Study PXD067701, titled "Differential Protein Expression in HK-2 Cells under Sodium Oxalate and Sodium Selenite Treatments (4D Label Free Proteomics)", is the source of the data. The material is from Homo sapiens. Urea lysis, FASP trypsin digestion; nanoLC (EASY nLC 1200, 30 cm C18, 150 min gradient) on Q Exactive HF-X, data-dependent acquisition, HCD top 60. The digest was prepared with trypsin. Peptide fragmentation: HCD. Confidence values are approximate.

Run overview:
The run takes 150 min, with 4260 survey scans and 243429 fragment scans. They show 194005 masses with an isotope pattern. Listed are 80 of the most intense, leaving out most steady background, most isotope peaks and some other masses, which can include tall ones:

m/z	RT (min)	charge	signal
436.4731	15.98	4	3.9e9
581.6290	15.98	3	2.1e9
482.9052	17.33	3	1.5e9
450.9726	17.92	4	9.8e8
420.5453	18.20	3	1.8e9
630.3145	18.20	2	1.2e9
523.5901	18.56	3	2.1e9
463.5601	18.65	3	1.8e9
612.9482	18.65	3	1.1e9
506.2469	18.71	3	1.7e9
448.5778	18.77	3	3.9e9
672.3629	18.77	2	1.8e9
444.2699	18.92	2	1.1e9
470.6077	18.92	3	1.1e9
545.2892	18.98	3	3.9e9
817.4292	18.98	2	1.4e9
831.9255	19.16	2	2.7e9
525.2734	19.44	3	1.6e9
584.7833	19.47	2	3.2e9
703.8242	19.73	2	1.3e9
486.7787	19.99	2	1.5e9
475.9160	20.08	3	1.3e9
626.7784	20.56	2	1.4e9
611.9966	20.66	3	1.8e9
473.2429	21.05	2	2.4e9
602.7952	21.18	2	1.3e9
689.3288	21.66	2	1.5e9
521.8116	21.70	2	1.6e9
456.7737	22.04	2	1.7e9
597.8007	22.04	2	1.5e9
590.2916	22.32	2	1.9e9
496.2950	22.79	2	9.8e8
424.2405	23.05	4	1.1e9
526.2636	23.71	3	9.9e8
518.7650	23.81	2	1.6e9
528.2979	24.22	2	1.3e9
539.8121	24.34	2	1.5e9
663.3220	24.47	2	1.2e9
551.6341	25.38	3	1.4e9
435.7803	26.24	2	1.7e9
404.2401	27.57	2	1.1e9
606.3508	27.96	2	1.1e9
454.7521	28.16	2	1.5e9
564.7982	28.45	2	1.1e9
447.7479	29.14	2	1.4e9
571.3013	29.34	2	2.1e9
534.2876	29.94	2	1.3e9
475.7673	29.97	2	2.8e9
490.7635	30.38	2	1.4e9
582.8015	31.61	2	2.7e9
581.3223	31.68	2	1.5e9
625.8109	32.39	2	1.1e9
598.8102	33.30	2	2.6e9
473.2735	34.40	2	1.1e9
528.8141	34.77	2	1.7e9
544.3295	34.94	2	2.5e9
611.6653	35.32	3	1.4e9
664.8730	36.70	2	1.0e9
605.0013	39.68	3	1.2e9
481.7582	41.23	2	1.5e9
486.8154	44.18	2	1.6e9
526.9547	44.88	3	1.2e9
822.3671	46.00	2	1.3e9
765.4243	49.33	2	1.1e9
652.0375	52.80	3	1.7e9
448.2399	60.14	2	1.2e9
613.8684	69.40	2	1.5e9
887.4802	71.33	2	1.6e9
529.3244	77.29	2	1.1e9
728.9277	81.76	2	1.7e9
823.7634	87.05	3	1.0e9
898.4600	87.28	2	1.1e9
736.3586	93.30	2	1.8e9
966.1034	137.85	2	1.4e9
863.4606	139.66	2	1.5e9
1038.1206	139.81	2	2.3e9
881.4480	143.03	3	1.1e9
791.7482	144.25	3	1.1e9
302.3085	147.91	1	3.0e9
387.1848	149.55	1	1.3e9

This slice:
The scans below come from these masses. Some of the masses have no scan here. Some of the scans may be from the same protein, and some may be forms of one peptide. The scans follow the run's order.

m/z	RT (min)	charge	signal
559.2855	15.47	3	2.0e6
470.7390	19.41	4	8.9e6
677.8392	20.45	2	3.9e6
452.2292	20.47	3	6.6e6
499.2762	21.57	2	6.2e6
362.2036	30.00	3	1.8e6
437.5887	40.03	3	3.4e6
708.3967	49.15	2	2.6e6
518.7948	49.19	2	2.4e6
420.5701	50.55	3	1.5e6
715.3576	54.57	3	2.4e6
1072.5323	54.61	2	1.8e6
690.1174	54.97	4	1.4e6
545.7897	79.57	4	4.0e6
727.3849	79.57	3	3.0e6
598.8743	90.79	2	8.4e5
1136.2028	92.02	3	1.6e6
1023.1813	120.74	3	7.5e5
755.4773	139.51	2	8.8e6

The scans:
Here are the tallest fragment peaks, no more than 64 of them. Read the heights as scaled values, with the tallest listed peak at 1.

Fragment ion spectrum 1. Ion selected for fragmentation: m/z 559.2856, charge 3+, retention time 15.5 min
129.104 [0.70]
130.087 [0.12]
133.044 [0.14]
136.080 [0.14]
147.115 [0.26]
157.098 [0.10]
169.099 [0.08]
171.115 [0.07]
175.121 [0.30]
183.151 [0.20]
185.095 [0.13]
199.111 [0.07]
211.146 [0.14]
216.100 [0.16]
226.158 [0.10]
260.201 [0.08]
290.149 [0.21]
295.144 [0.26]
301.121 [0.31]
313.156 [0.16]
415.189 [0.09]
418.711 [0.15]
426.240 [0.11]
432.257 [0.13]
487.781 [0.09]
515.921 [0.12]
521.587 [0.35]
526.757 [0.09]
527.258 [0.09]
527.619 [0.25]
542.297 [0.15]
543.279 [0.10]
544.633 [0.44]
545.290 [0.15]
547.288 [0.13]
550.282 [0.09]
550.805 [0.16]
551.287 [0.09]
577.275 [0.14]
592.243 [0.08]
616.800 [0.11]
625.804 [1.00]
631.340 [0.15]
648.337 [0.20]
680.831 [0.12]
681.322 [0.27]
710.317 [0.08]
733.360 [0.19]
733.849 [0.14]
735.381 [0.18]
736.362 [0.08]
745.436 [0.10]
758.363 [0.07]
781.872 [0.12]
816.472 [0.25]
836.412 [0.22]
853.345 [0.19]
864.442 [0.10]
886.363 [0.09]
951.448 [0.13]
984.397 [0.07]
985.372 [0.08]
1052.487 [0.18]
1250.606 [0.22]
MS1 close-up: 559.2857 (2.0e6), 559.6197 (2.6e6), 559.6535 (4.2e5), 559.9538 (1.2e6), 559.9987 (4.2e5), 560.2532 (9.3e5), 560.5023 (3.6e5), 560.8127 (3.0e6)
Best match: LPSQPTTDTSTDKER 99%
Source protein: Biorientation of chromosomes in cell division protein 1-like 1 (BOD1L1, Q8NFC6)
Labelled peaks: 175.121 y1+ | 183.151 a2+ | 211.146 b2+ | 295.144 internal-PSQ-H2O | 313.156 internal-PSQ | 415.189 internal-PTTD | 418.711 y7++ | 426.240 b4+ | 432.257 y3+ | 521.587 y14+++ | 526.757 y9++ | 527.258 y9++ isotope | 547.288 y4+ | 577.275 y10++ | 616.800 y11-H2O++ | 625.804 y11++ | 648.337 y5+ | 680.831 y12-H2O++ | 681.322 y12-NH3++ | 733.360 y13++ | 735.381 y6+ | 781.872 y14++ | 836.412 y7+ | 951.448 y8+ | 1052.487 y9+ | 1250.606 y11+

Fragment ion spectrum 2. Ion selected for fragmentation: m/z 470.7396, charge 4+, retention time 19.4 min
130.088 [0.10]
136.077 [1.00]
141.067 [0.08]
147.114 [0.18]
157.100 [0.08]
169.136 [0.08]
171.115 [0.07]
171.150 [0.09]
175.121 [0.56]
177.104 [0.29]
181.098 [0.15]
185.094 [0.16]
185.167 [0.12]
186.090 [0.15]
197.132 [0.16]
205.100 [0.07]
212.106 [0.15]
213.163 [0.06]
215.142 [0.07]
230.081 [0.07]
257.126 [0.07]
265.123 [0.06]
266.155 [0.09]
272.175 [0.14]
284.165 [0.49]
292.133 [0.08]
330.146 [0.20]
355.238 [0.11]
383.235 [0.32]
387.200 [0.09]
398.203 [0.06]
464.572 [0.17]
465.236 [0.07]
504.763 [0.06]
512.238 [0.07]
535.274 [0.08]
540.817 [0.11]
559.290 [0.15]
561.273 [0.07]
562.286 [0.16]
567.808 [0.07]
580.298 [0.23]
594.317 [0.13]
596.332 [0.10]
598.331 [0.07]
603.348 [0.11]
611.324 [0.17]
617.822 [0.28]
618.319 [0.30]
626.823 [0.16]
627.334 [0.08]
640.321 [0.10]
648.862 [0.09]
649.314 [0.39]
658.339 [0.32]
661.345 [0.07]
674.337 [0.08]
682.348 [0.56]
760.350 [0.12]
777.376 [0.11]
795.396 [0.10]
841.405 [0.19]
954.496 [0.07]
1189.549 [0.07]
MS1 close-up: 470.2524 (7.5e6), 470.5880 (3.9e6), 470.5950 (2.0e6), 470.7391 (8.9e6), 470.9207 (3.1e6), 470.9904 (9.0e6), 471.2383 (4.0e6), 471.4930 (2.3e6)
Best match: SPVVPNYDNVHPNYHK 99%
Source protein: Eukaryotic translation initiation factor 3 subunit L (EIF3L, Q9Y262)
Labelled peaks: 130.088 y1-NH3+ | 136.077 imm Y | 147.114 y1+ | 157.100 a2+ | 185.094 b2+ | 266.155 b3-H2O+ | 284.165 b3+ | 355.238 a4+ | 383.235 b4+ | 398.203 y6++ | 504.763 y8++ | 561.273 y4+ | 594.317 b6+ | 658.339 y5+ | 795.396 y6+

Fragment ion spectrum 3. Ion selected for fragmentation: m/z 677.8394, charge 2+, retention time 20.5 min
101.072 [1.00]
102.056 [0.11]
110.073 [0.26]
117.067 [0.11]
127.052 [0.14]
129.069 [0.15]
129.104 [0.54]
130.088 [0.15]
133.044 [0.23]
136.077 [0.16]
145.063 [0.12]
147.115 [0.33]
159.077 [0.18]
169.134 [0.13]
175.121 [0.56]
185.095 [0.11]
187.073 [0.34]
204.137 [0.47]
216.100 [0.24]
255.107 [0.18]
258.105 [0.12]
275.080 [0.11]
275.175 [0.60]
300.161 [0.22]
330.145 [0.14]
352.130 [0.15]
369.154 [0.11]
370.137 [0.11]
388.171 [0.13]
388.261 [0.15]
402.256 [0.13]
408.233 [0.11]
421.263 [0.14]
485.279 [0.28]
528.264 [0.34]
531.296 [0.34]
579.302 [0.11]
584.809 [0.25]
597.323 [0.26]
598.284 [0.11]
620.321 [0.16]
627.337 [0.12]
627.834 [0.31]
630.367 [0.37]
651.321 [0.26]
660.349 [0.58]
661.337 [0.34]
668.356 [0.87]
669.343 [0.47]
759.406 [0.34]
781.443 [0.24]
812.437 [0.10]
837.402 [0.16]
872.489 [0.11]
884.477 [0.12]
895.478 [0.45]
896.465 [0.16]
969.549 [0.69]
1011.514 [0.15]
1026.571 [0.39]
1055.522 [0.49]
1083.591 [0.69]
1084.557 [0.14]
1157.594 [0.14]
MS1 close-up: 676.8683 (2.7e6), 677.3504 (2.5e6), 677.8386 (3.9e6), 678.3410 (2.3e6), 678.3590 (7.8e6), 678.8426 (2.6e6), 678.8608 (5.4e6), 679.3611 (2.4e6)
Best match: DALC[+57.0215]NIHENIR 99%
Source protein: Coatomer subunit alpha (COPA, P53621)
Labelled peaks: 102.056 imm E | 110.073 imm H | 133.044 imm C(cam) | 159.077 a2+ | 175.121 y1+ | 187.073 b2+ | 300.161 b3+ | 388.171 internal-LC[+57.0215]N | 402.256 y3+ | 528.264 y8++ | 531.296 y4+ | 584.809 y9++ | 620.321 y10++ | 651.321 y5-NH3+ | 668.356 y5+ | 781.443 y6+ | 895.478 y7+ | 1055.522 y8+

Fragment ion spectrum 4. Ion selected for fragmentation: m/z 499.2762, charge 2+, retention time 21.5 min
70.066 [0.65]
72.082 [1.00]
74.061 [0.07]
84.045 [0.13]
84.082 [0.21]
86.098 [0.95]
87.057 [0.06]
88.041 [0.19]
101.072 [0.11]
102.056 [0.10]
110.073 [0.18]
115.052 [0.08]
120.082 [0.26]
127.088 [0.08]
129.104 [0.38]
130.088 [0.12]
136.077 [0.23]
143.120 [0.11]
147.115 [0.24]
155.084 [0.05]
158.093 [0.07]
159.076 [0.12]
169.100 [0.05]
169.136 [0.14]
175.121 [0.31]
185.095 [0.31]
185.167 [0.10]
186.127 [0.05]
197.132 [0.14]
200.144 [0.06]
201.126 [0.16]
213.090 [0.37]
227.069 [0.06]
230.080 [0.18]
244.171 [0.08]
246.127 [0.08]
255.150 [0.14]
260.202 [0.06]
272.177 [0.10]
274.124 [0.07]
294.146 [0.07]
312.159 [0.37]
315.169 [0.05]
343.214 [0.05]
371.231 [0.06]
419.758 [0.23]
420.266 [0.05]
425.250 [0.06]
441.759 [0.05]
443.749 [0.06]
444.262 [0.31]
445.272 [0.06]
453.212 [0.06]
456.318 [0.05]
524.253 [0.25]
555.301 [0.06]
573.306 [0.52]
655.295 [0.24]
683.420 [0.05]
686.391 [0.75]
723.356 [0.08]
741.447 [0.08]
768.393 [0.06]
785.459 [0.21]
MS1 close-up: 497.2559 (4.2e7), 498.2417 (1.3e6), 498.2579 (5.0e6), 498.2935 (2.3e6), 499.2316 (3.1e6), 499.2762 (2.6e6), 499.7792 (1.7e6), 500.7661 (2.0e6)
Best match: DPVLETAPR 99%
Source protein: Persulfide dioxygenase ETHE1, mitochondrial (ETHE1, O95571)
Labelled peaks: 70.066 imm P | 72.082 imm V | 74.061 imm T | 84.045 imm E-H2O | 86.098 imm L/I | 88.041 a1+ | 102.056 imm E | 158.093 y1-NH3+ | 169.100 internal-AP | 169.136 internal-PV-CO | 175.121 y1+ | 185.095 a2+ | 197.132 internal-PV | 213.090 b2+ | 255.150 y2-NH3+ | 272.177 y2+ | 294.146 b3-H2O+ | 312.159 b3+ | 343.214 y3+ | 425.250 b4+ | 441.759 y8++ | 444.262 y4+ | 555.301 y5-H2O+ | 573.306 y5+ | 686.391 y6+ | 785.459 y7+

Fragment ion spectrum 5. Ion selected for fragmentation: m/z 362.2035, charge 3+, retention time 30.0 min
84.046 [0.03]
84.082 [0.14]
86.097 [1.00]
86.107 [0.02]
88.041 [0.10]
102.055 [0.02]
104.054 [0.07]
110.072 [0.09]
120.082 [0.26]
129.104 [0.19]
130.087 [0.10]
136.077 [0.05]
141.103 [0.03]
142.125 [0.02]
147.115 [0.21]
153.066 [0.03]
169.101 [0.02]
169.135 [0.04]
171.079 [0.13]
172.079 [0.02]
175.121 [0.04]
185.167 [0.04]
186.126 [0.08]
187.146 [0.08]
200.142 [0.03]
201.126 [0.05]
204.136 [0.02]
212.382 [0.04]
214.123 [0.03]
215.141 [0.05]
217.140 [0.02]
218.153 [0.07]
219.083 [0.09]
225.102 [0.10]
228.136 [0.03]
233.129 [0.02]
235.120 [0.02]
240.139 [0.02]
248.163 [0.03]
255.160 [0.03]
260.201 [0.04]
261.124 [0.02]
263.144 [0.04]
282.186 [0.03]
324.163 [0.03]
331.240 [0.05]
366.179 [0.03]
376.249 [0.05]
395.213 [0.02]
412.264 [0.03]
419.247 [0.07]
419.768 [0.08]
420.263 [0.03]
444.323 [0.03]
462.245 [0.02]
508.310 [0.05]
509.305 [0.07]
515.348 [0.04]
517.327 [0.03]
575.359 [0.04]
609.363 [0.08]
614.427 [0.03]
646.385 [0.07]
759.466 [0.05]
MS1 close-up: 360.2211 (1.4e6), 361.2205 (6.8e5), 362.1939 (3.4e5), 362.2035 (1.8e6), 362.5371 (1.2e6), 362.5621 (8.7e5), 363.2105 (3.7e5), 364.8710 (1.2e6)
Best match: DMSHVALLAK 99%
Source protein: Coatomer subunit alpha (COPA, P53621)
Labelled peaks: 84.082 imm K-NH3 | 86.097 imm L/I | 88.041 a1+ | 104.054 imm M | 110.072 imm H | 129.104 y1-H2O+ | 130.087 y1-NH3+ | 147.115 y1+ | 200.142 y2-H2O+ | 201.126 y2-NH3+ | 218.153 y2+ | 219.083 a2+ | 225.102 internal-SH | 331.240 y3+ | 376.249 y7++ | 419.768 y8++ | 444.323 y4+ | 614.427 y6+

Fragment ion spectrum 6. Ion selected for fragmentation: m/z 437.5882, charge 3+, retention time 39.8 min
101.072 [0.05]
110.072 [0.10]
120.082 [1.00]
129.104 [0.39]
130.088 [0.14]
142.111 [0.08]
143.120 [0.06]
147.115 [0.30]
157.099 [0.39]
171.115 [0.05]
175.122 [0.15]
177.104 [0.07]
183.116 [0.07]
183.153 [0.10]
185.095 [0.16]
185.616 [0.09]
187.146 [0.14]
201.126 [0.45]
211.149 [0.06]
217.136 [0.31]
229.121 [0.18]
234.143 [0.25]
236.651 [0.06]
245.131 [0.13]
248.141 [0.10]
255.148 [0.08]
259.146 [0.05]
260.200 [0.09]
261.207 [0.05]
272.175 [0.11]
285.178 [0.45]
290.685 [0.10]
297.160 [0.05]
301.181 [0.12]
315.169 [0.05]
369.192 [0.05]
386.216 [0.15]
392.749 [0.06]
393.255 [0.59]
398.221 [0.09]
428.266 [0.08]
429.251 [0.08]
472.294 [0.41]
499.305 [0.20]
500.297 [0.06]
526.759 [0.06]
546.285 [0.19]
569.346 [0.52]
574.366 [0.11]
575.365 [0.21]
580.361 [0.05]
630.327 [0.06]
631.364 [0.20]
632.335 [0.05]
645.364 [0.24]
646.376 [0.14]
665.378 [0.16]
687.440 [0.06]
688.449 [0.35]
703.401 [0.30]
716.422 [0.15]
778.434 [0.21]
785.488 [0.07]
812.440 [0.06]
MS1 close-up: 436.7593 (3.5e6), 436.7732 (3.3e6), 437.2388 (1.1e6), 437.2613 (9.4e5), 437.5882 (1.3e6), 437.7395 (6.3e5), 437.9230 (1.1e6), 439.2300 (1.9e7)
Best match: SGRPPLGFLNPR 99%
Source protein: Tripeptidyl-peptidase 1 (TPP1, O14773)
Labelled peaks: 120.082 imm F | 175.122 y1+ | 248.141 b5++ | 255.148 y2-NH3+ | 272.175 y2+ | 369.192 y3-NH3+ | 386.216 y3+ | 398.221 b4+ | 499.305 y4+ | 646.376 y5+ | 665.378 b7+ | 703.401 y6+

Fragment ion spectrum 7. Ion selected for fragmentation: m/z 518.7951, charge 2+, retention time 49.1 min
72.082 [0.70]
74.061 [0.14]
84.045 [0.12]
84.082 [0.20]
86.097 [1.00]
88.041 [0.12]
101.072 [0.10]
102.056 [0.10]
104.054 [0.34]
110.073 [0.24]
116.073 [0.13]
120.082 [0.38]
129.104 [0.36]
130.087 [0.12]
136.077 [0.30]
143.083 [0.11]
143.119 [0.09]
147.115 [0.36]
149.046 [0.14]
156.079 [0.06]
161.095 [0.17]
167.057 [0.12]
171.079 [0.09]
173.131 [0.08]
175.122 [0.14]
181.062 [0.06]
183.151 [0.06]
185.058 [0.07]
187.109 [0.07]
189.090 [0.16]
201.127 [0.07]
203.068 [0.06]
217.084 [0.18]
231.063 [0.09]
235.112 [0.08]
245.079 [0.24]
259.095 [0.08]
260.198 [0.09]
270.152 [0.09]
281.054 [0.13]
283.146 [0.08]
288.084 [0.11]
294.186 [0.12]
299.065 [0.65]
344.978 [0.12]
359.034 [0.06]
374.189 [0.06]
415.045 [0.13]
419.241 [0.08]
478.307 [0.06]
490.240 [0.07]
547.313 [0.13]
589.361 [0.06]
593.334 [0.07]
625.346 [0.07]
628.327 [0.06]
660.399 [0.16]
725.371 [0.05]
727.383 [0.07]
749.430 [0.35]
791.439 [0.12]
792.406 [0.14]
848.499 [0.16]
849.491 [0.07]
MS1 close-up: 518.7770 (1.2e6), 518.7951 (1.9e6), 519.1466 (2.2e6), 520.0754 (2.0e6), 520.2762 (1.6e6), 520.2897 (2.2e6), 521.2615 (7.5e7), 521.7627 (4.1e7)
Best match: STVGVDFALK 99%
Source protein: Ras-related protein Rab-7L1 (RAB29, O14966)
Labelled peaks: 72.082 imm V | 74.061 imm T | 84.082 imm K-NH3 | 86.097 imm L/I | 88.041 imm D | 120.082 imm F | 129.104 y1-H2O+ | 130.087 y1-NH3+ | 147.115 y1+ | 161.095 a2+ | 171.079 b2-H2O+ | 189.090 b2+ | 260.198 y2+ | 270.152 b3-H2O+ | 478.307 y4+ | 593.334 y5+ | 749.430 y7+ | 848.499 y8+

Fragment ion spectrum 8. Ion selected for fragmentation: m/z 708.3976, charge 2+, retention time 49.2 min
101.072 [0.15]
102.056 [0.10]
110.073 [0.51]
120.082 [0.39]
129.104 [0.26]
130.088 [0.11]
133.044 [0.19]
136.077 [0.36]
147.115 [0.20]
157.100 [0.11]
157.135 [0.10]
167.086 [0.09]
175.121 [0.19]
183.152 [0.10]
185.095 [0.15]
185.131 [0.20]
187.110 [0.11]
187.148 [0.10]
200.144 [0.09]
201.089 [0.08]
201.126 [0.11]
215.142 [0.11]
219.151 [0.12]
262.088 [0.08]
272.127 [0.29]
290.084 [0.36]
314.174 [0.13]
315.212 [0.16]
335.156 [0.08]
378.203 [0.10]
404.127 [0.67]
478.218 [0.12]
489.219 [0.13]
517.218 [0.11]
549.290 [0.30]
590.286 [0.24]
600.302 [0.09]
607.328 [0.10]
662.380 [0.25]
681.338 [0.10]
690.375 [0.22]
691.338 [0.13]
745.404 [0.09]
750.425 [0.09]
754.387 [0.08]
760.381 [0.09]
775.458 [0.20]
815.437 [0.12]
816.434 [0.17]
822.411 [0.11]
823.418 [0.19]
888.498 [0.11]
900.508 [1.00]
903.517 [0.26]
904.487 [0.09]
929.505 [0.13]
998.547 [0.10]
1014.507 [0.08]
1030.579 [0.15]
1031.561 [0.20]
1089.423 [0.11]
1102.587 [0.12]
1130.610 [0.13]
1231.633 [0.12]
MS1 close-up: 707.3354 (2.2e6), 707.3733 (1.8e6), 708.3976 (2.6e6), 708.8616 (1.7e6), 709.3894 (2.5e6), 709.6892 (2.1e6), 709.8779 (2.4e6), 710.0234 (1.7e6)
Best match: IAEAQQLITIC[+57.0215]R 99%
Source protein: Coatomer subunit alpha (COPA, P53621)
Labelled peaks: 101.072 imm Q | 102.056 imm E | 133.044 imm C(cam) | 157.135 a2+ | 175.121 y1+ | 185.131 b2+ | 314.174 b3+ | 335.156 y2+ | 549.290 y4+ | 607.328 y10-H2O++ | 662.380 y5+ | 775.458 y6+ | 903.517 y7+ | 1031.561 y8+ | 1231.633 y10+

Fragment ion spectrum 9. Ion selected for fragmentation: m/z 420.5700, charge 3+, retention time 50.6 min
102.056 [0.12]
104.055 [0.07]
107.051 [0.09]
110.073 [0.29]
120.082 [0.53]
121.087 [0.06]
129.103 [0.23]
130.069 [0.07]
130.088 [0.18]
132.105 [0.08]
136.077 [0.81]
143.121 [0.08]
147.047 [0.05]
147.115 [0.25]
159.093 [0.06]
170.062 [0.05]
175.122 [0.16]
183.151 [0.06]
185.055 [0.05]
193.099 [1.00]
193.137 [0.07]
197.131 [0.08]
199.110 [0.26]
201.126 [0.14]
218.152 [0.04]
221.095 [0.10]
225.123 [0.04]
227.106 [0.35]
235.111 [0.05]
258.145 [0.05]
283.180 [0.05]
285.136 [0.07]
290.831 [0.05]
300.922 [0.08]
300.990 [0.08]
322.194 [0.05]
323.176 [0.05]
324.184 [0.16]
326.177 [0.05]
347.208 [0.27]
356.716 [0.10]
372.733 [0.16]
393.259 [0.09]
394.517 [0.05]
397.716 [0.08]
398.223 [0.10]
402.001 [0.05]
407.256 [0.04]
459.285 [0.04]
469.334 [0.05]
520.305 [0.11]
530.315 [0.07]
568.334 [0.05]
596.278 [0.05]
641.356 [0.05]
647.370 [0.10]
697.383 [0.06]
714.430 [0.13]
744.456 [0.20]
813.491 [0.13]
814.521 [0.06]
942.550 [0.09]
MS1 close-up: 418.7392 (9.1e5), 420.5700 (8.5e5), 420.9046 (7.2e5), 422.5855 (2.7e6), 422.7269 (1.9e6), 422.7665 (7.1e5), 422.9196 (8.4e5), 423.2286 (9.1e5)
Best match: GYPEVALHFVK 99%
Source protein: Coatomer subunit alpha (COPA, P53621)
Labelled peaks: 102.056 imm E | 110.073 imm H | 120.082 imm F | 121.087 imm F isotope | 129.103 y1-H2O+ | 130.088 y1-NH3+ | 136.077 imm Y | 147.115 y1+ | 193.099 a2+ | 197.131 y3++ | 199.110 internal-PE-CO | 221.095 b2+ | 227.106 internal-PE | 285.136 internal-HF | 347.208 y9+++ | 393.259 y3+ | 398.223 internal-LHF | 407.256 y7++ | 520.305 y9++ | 530.315 y4+ | 714.430 y6+ | 813.491 y7+ | 942.550 y8+

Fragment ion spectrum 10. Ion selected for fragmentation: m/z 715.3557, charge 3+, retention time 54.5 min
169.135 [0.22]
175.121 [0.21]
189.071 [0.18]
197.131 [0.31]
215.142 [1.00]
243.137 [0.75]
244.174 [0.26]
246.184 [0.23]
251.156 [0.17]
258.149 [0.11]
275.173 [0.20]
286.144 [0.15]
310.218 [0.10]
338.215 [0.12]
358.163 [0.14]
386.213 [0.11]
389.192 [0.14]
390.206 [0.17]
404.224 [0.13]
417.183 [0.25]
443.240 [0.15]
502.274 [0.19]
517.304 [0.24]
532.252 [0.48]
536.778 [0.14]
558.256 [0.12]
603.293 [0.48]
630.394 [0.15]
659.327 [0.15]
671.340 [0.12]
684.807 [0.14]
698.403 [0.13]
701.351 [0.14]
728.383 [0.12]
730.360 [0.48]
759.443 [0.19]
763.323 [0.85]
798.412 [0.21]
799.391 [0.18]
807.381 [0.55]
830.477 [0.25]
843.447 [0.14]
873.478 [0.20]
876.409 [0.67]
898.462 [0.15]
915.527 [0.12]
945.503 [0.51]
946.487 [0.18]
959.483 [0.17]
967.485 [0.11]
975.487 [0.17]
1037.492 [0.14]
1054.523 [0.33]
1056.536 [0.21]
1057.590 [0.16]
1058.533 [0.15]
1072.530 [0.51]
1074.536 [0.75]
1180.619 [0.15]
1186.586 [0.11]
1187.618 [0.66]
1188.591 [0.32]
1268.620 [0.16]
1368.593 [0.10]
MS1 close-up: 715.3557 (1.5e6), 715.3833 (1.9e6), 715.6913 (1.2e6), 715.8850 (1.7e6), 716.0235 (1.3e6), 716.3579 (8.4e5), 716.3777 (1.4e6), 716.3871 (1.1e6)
Best match: IPYQPMPASSPVIC[+57.0215]AGGQDR 99%
Source protein: Poly(rC)-binding protein 1 (PCBP1, Q15365)
Labelled peaks: 175.121 y1+ | 310.218 internal-PVI | 502.274 b4+ | 532.252 y5+ | 536.778 y10++ | 603.293 y6+ | 659.327 y13++ | 730.360 b6+ | 763.323 y7+ | 876.409 y8+ | 898.462 b8+ | 967.485 b9-H2O+ | 975.487 y9+ | 1054.523 b10-H2O+ | 1072.530 b10+

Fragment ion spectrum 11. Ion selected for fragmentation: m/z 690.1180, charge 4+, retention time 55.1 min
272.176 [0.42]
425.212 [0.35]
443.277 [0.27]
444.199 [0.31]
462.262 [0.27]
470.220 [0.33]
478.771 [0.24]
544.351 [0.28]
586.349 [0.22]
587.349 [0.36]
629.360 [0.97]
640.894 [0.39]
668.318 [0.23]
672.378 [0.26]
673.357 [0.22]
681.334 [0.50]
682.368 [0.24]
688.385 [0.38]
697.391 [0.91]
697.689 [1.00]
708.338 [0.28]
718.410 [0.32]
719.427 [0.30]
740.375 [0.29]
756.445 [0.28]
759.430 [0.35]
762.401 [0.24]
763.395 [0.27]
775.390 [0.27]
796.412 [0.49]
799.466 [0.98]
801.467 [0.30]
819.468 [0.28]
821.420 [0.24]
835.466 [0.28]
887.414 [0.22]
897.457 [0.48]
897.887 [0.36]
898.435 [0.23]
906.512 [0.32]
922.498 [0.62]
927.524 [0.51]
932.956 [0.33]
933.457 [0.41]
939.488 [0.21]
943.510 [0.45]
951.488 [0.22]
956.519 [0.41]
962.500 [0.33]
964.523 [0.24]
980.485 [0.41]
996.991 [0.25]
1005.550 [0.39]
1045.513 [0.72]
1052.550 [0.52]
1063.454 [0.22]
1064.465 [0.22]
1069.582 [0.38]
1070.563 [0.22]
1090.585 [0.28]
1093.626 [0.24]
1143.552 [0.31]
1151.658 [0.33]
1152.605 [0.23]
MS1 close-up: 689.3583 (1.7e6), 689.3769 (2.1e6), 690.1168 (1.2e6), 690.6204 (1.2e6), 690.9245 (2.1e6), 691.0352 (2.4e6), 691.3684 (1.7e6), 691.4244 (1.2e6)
Best match: QAELLLPGAEFHHYVGGPTETHVVR 60%
Source protein: Tripeptidyl-peptidase 1 (TPP1, O14773), if the peptide is right
Labelled peaks: 932.956 y16++ | 933.457 y16++ isotope | 996.991 y18++ | 1045.513 y19++ | 1052.550 y10+ | 1152.605 b11-NH3+

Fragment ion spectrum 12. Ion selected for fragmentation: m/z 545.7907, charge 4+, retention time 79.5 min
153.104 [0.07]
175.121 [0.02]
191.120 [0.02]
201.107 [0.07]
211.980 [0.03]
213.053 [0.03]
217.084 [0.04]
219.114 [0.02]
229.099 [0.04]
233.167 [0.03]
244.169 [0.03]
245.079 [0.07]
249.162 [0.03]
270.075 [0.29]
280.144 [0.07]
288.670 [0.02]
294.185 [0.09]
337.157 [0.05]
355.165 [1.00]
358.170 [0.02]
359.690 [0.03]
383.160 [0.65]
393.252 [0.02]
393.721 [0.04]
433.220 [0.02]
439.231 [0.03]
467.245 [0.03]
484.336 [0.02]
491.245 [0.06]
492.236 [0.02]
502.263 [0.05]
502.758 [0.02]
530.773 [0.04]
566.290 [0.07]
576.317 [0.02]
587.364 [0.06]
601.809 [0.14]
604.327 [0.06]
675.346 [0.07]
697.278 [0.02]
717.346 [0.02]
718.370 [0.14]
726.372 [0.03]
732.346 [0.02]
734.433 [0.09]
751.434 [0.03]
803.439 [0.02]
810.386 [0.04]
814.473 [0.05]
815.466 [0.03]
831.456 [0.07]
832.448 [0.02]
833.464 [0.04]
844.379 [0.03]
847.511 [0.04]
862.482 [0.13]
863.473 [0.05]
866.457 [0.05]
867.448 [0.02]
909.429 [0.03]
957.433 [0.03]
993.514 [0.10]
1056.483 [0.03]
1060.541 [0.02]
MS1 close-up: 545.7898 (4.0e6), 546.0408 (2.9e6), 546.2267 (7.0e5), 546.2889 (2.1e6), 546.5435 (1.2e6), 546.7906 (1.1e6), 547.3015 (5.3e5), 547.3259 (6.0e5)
Best match: AAHPNLNLFAAGHDGGMIVFK 99%
Source protein: Coatomer subunit alpha (COPA, P53621)
Labelled peaks: 280.144 b3+ | 294.185 y2+ | 359.690 b7++ | 393.252 y3+ | 491.245 b5+ | 502.263 y9++ | 530.773 y10++ | 566.290 y11++ | 601.809 y12++ | 604.327 b6+ | 675.346 y13++ | 718.370 b7+ | 751.434 y7+ | 831.456 b8+ | 866.457 y8+ | 1060.541 y10+

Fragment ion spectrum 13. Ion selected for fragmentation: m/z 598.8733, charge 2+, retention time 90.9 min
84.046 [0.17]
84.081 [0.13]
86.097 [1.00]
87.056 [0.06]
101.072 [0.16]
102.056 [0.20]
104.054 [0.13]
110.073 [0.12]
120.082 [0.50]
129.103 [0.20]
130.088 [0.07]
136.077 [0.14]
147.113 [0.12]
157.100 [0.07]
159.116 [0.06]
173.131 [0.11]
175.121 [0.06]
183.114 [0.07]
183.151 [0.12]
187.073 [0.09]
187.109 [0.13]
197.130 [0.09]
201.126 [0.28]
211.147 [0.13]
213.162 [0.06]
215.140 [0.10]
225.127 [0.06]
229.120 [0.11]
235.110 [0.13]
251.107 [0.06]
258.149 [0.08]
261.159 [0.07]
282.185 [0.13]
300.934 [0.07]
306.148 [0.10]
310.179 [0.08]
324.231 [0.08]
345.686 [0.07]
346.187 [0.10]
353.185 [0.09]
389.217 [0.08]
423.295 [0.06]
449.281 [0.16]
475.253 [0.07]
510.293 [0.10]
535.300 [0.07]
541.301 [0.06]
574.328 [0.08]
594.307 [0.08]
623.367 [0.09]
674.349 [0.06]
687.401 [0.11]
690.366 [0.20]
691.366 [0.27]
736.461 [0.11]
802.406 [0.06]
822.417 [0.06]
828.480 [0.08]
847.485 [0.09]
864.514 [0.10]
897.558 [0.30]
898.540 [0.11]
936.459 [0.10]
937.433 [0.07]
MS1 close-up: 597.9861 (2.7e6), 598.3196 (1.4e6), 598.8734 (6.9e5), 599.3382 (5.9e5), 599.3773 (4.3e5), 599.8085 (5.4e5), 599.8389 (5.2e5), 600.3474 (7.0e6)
Best match: LSVPLLVVDNK 99%
Source protein: Coatomer subunit alpha (COPA, P53621)
Labelled peaks: 84.081 imm K-NH3 | 86.097 imm L/I | 87.056 imm N | 129.103 y1-H2O+ | 130.088 y1-NH3+ | 147.113 y1+ | 173.131 a2+ | 183.114 b2-H2O+ | 201.126 b2+ | 261.159 y2+ | 282.185 b3-H2O+ | 324.231 internal-PLL | 449.281 y8++ | 475.253 y4+ | 574.328 y5+ | 687.401 y6+ | 897.558 y8+

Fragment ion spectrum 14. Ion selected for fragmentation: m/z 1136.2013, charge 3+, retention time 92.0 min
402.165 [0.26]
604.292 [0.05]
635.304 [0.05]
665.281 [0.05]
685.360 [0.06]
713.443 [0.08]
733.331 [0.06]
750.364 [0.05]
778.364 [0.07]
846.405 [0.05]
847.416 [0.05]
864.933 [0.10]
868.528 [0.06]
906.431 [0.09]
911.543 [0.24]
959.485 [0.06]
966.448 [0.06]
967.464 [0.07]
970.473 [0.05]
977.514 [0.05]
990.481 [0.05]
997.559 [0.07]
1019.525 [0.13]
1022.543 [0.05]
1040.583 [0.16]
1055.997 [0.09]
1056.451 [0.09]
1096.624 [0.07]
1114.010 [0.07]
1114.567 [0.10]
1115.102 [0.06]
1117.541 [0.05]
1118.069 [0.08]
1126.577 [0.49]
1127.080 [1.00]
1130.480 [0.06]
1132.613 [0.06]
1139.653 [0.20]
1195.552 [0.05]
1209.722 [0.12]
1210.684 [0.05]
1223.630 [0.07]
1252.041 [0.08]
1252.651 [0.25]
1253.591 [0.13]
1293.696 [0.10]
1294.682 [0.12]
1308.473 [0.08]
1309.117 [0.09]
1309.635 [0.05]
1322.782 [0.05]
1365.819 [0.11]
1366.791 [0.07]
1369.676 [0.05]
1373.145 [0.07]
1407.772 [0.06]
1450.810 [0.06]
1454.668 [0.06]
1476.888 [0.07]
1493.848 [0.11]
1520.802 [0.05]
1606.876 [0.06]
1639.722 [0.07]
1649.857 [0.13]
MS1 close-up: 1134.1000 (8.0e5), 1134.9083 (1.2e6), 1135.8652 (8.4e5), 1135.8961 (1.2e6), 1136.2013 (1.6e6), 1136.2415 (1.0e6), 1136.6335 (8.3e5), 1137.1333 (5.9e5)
Best match: NPTDAYQLN[+0.9840]YDMHNPFDIC[+57.0215]AASYRPIYR 25% / NPTDAYQLNYDMHN[+0.9840]PFDIC[+57.0215]AASYRPIYR 15%
Positional isomers that this scan does not fully resolve.
Source protein: Coatomer subunit alpha (COPA, P53621), if the peptide is right
Labelled peaks (best match): 685.360 y11++ | 864.933 y14++ | 990.481 y16++ | 1055.997 y17++ | 1309.117 y21++ | 1373.145 y22++ | 1454.668 y23++

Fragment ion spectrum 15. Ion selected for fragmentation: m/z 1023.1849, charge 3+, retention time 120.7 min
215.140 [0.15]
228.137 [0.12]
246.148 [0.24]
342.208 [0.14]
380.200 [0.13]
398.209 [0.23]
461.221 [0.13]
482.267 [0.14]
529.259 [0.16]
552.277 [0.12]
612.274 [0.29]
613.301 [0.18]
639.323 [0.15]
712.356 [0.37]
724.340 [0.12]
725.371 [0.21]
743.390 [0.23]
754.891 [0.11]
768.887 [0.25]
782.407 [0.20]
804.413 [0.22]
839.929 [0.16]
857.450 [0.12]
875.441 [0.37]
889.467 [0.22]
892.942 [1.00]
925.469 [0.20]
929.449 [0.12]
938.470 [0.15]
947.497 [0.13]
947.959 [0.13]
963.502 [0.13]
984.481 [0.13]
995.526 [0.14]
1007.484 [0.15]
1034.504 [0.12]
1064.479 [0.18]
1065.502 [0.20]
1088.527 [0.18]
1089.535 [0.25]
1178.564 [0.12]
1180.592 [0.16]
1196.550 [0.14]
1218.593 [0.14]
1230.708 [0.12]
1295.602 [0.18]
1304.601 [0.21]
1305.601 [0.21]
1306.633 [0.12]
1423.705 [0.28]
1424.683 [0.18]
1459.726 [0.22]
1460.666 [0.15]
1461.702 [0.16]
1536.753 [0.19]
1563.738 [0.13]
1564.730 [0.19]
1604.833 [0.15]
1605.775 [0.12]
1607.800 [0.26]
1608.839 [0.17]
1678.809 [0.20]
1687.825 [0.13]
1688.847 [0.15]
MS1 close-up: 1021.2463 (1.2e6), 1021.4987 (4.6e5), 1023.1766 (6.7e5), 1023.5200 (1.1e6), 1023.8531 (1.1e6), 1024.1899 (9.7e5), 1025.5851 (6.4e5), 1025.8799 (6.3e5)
Best match: FNQAIAHPGEMVGALAAQSLGEPATQMTLN 90%
Source protein: DNA-directed RNA polymerase II subunit RPB1 (POLR2A, P24928)
Labelled peaks: 228.137 y2-H2O+ | 246.148 y2+ | 398.209 internal-PATQ | 461.221 b4+ | 639.323 b12-H2O++ | 712.356 b14++ | 768.887 b15++ | 782.407 b7+ | 804.413 b16++ | 839.929 b17++ | 875.441 y8+ | 938.470 b19-H2O++ | 1065.502 b10+ | 1088.527 b22-NH3++ | 1178.564 b11-H2O+ | 1196.550 b11+ | 1295.602 b12+ | 1423.705 b14+ | 1459.726 b29-NH3++ | 1536.753 b15+ | 1607.800 b16+ | 1678.809 b17+

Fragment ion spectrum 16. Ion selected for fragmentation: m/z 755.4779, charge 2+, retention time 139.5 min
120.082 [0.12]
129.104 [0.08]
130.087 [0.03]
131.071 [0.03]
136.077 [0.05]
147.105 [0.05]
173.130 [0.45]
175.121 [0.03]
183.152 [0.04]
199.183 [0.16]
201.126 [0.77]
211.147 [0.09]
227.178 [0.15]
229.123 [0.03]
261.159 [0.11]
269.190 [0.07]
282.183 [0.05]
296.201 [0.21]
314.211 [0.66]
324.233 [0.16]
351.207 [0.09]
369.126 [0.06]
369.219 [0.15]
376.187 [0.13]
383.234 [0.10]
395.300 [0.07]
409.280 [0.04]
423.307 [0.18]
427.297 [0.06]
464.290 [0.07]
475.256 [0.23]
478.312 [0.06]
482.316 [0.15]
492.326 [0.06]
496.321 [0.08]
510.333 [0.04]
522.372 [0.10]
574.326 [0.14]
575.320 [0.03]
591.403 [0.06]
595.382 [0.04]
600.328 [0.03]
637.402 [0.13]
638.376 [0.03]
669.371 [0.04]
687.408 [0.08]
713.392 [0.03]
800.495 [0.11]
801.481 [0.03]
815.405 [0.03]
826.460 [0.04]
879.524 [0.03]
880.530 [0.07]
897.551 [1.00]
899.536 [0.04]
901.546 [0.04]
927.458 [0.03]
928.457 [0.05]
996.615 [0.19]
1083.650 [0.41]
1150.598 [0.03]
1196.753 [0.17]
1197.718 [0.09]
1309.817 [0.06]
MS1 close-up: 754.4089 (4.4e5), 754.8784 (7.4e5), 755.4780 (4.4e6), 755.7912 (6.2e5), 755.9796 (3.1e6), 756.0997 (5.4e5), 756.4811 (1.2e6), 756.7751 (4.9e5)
Compared with scan 13, this peptide measures about 313.21 Da heavier. Recurring here: that scan's y2+, y4+, y5+, y6+ and y8+.
Best match: SILLSVPLLVVDNK 99%
Source protein: Coatomer subunit alpha (COPA, P53621)
Labelled peaks: 129.104 y1-H2O+ | 130.087 y1-NH3+ | 173.130 a2+ | 183.152 internal-PL-CO | 199.183 internal-IL-CO | 201.126 b2+ | 211.147 internal-PL | 227.178 internal-IL | 261.159 y2+ | 296.201 b3-H2O+ | 314.211 b3+ | 324.233 internal-PLL | 376.187 y3+ | 427.297 b4+ | 475.256 y4+ | 496.321 b5-H2O+ | 522.372 internal-PLLVV | 574.326 y5+ | 637.402 internal-PLLVVD | 687.408 y6+ | 800.495 y7+ | 880.530 y8-NH3+ | 897.551 y8+ | 996.615 y9+ | 1083.650 y10+ | 1309.817 y12+

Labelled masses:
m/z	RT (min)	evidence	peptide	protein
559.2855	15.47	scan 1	LPSQPTTDTSTDKER	BOD1L1
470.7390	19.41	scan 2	SPVVPNYDNVHPNYHK	EIF3L
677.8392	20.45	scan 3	DALC[+57.0215]NIHENIR	COPA
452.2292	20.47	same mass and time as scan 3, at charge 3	DALC[+57.0215]NIHENIR	COPA
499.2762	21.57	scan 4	DPVLETAPR	ETHE1
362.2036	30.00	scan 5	DMSHVALLAK	COPA
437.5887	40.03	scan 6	SGRPPLGFLNPR	TPP1
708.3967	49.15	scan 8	IAEAQQLITIC[+57.0215]R	COPA
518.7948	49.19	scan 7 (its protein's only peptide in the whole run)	STVGVDFALK	RAB29 (rests on one peptide)
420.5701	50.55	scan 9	GYPEVALHFVK	COPA
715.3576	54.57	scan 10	IPYQPMPASSPVIC[+57.0215]AGGQDR	PCBP1
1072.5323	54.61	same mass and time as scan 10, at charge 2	IPYQPMPASSPVIC[+57.0215]AGGQDR	PCBP1
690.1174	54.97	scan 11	QAELLLPGAEFHHYVGGPTETHVVR (uncertain)	TPP1, if the peptide is right
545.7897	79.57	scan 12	AAHPNLNLFAAGHDGGMIVFK	COPA
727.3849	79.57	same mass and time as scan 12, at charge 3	AAHPNLNLFAAGHDGGMIVFK	COPA
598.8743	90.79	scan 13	LSVPLLVVDNK	COPA
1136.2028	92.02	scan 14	NPTDAYQLN[+0.9840]YDMHNPFDIC[+57.0215]AASYRPIYR (only a guess)	COPA, if the peptide is right
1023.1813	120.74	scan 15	FNQAIAHPGEMVGALAAQSLGEPATQMTLN	POLR2A
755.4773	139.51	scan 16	SILLSVPLLVVDNK	COPA

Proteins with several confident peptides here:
- Scans 3, 5, 8, 9, 12, 13 and 16: 7 peptides of Coatomer subunit alpha (COPA, P53621). These scans cover residues 298-318, 499-508, 519-529, 633-643, 1031-1044 and 1047-1058 of its 1224 residues. Scan 14 may belong here too.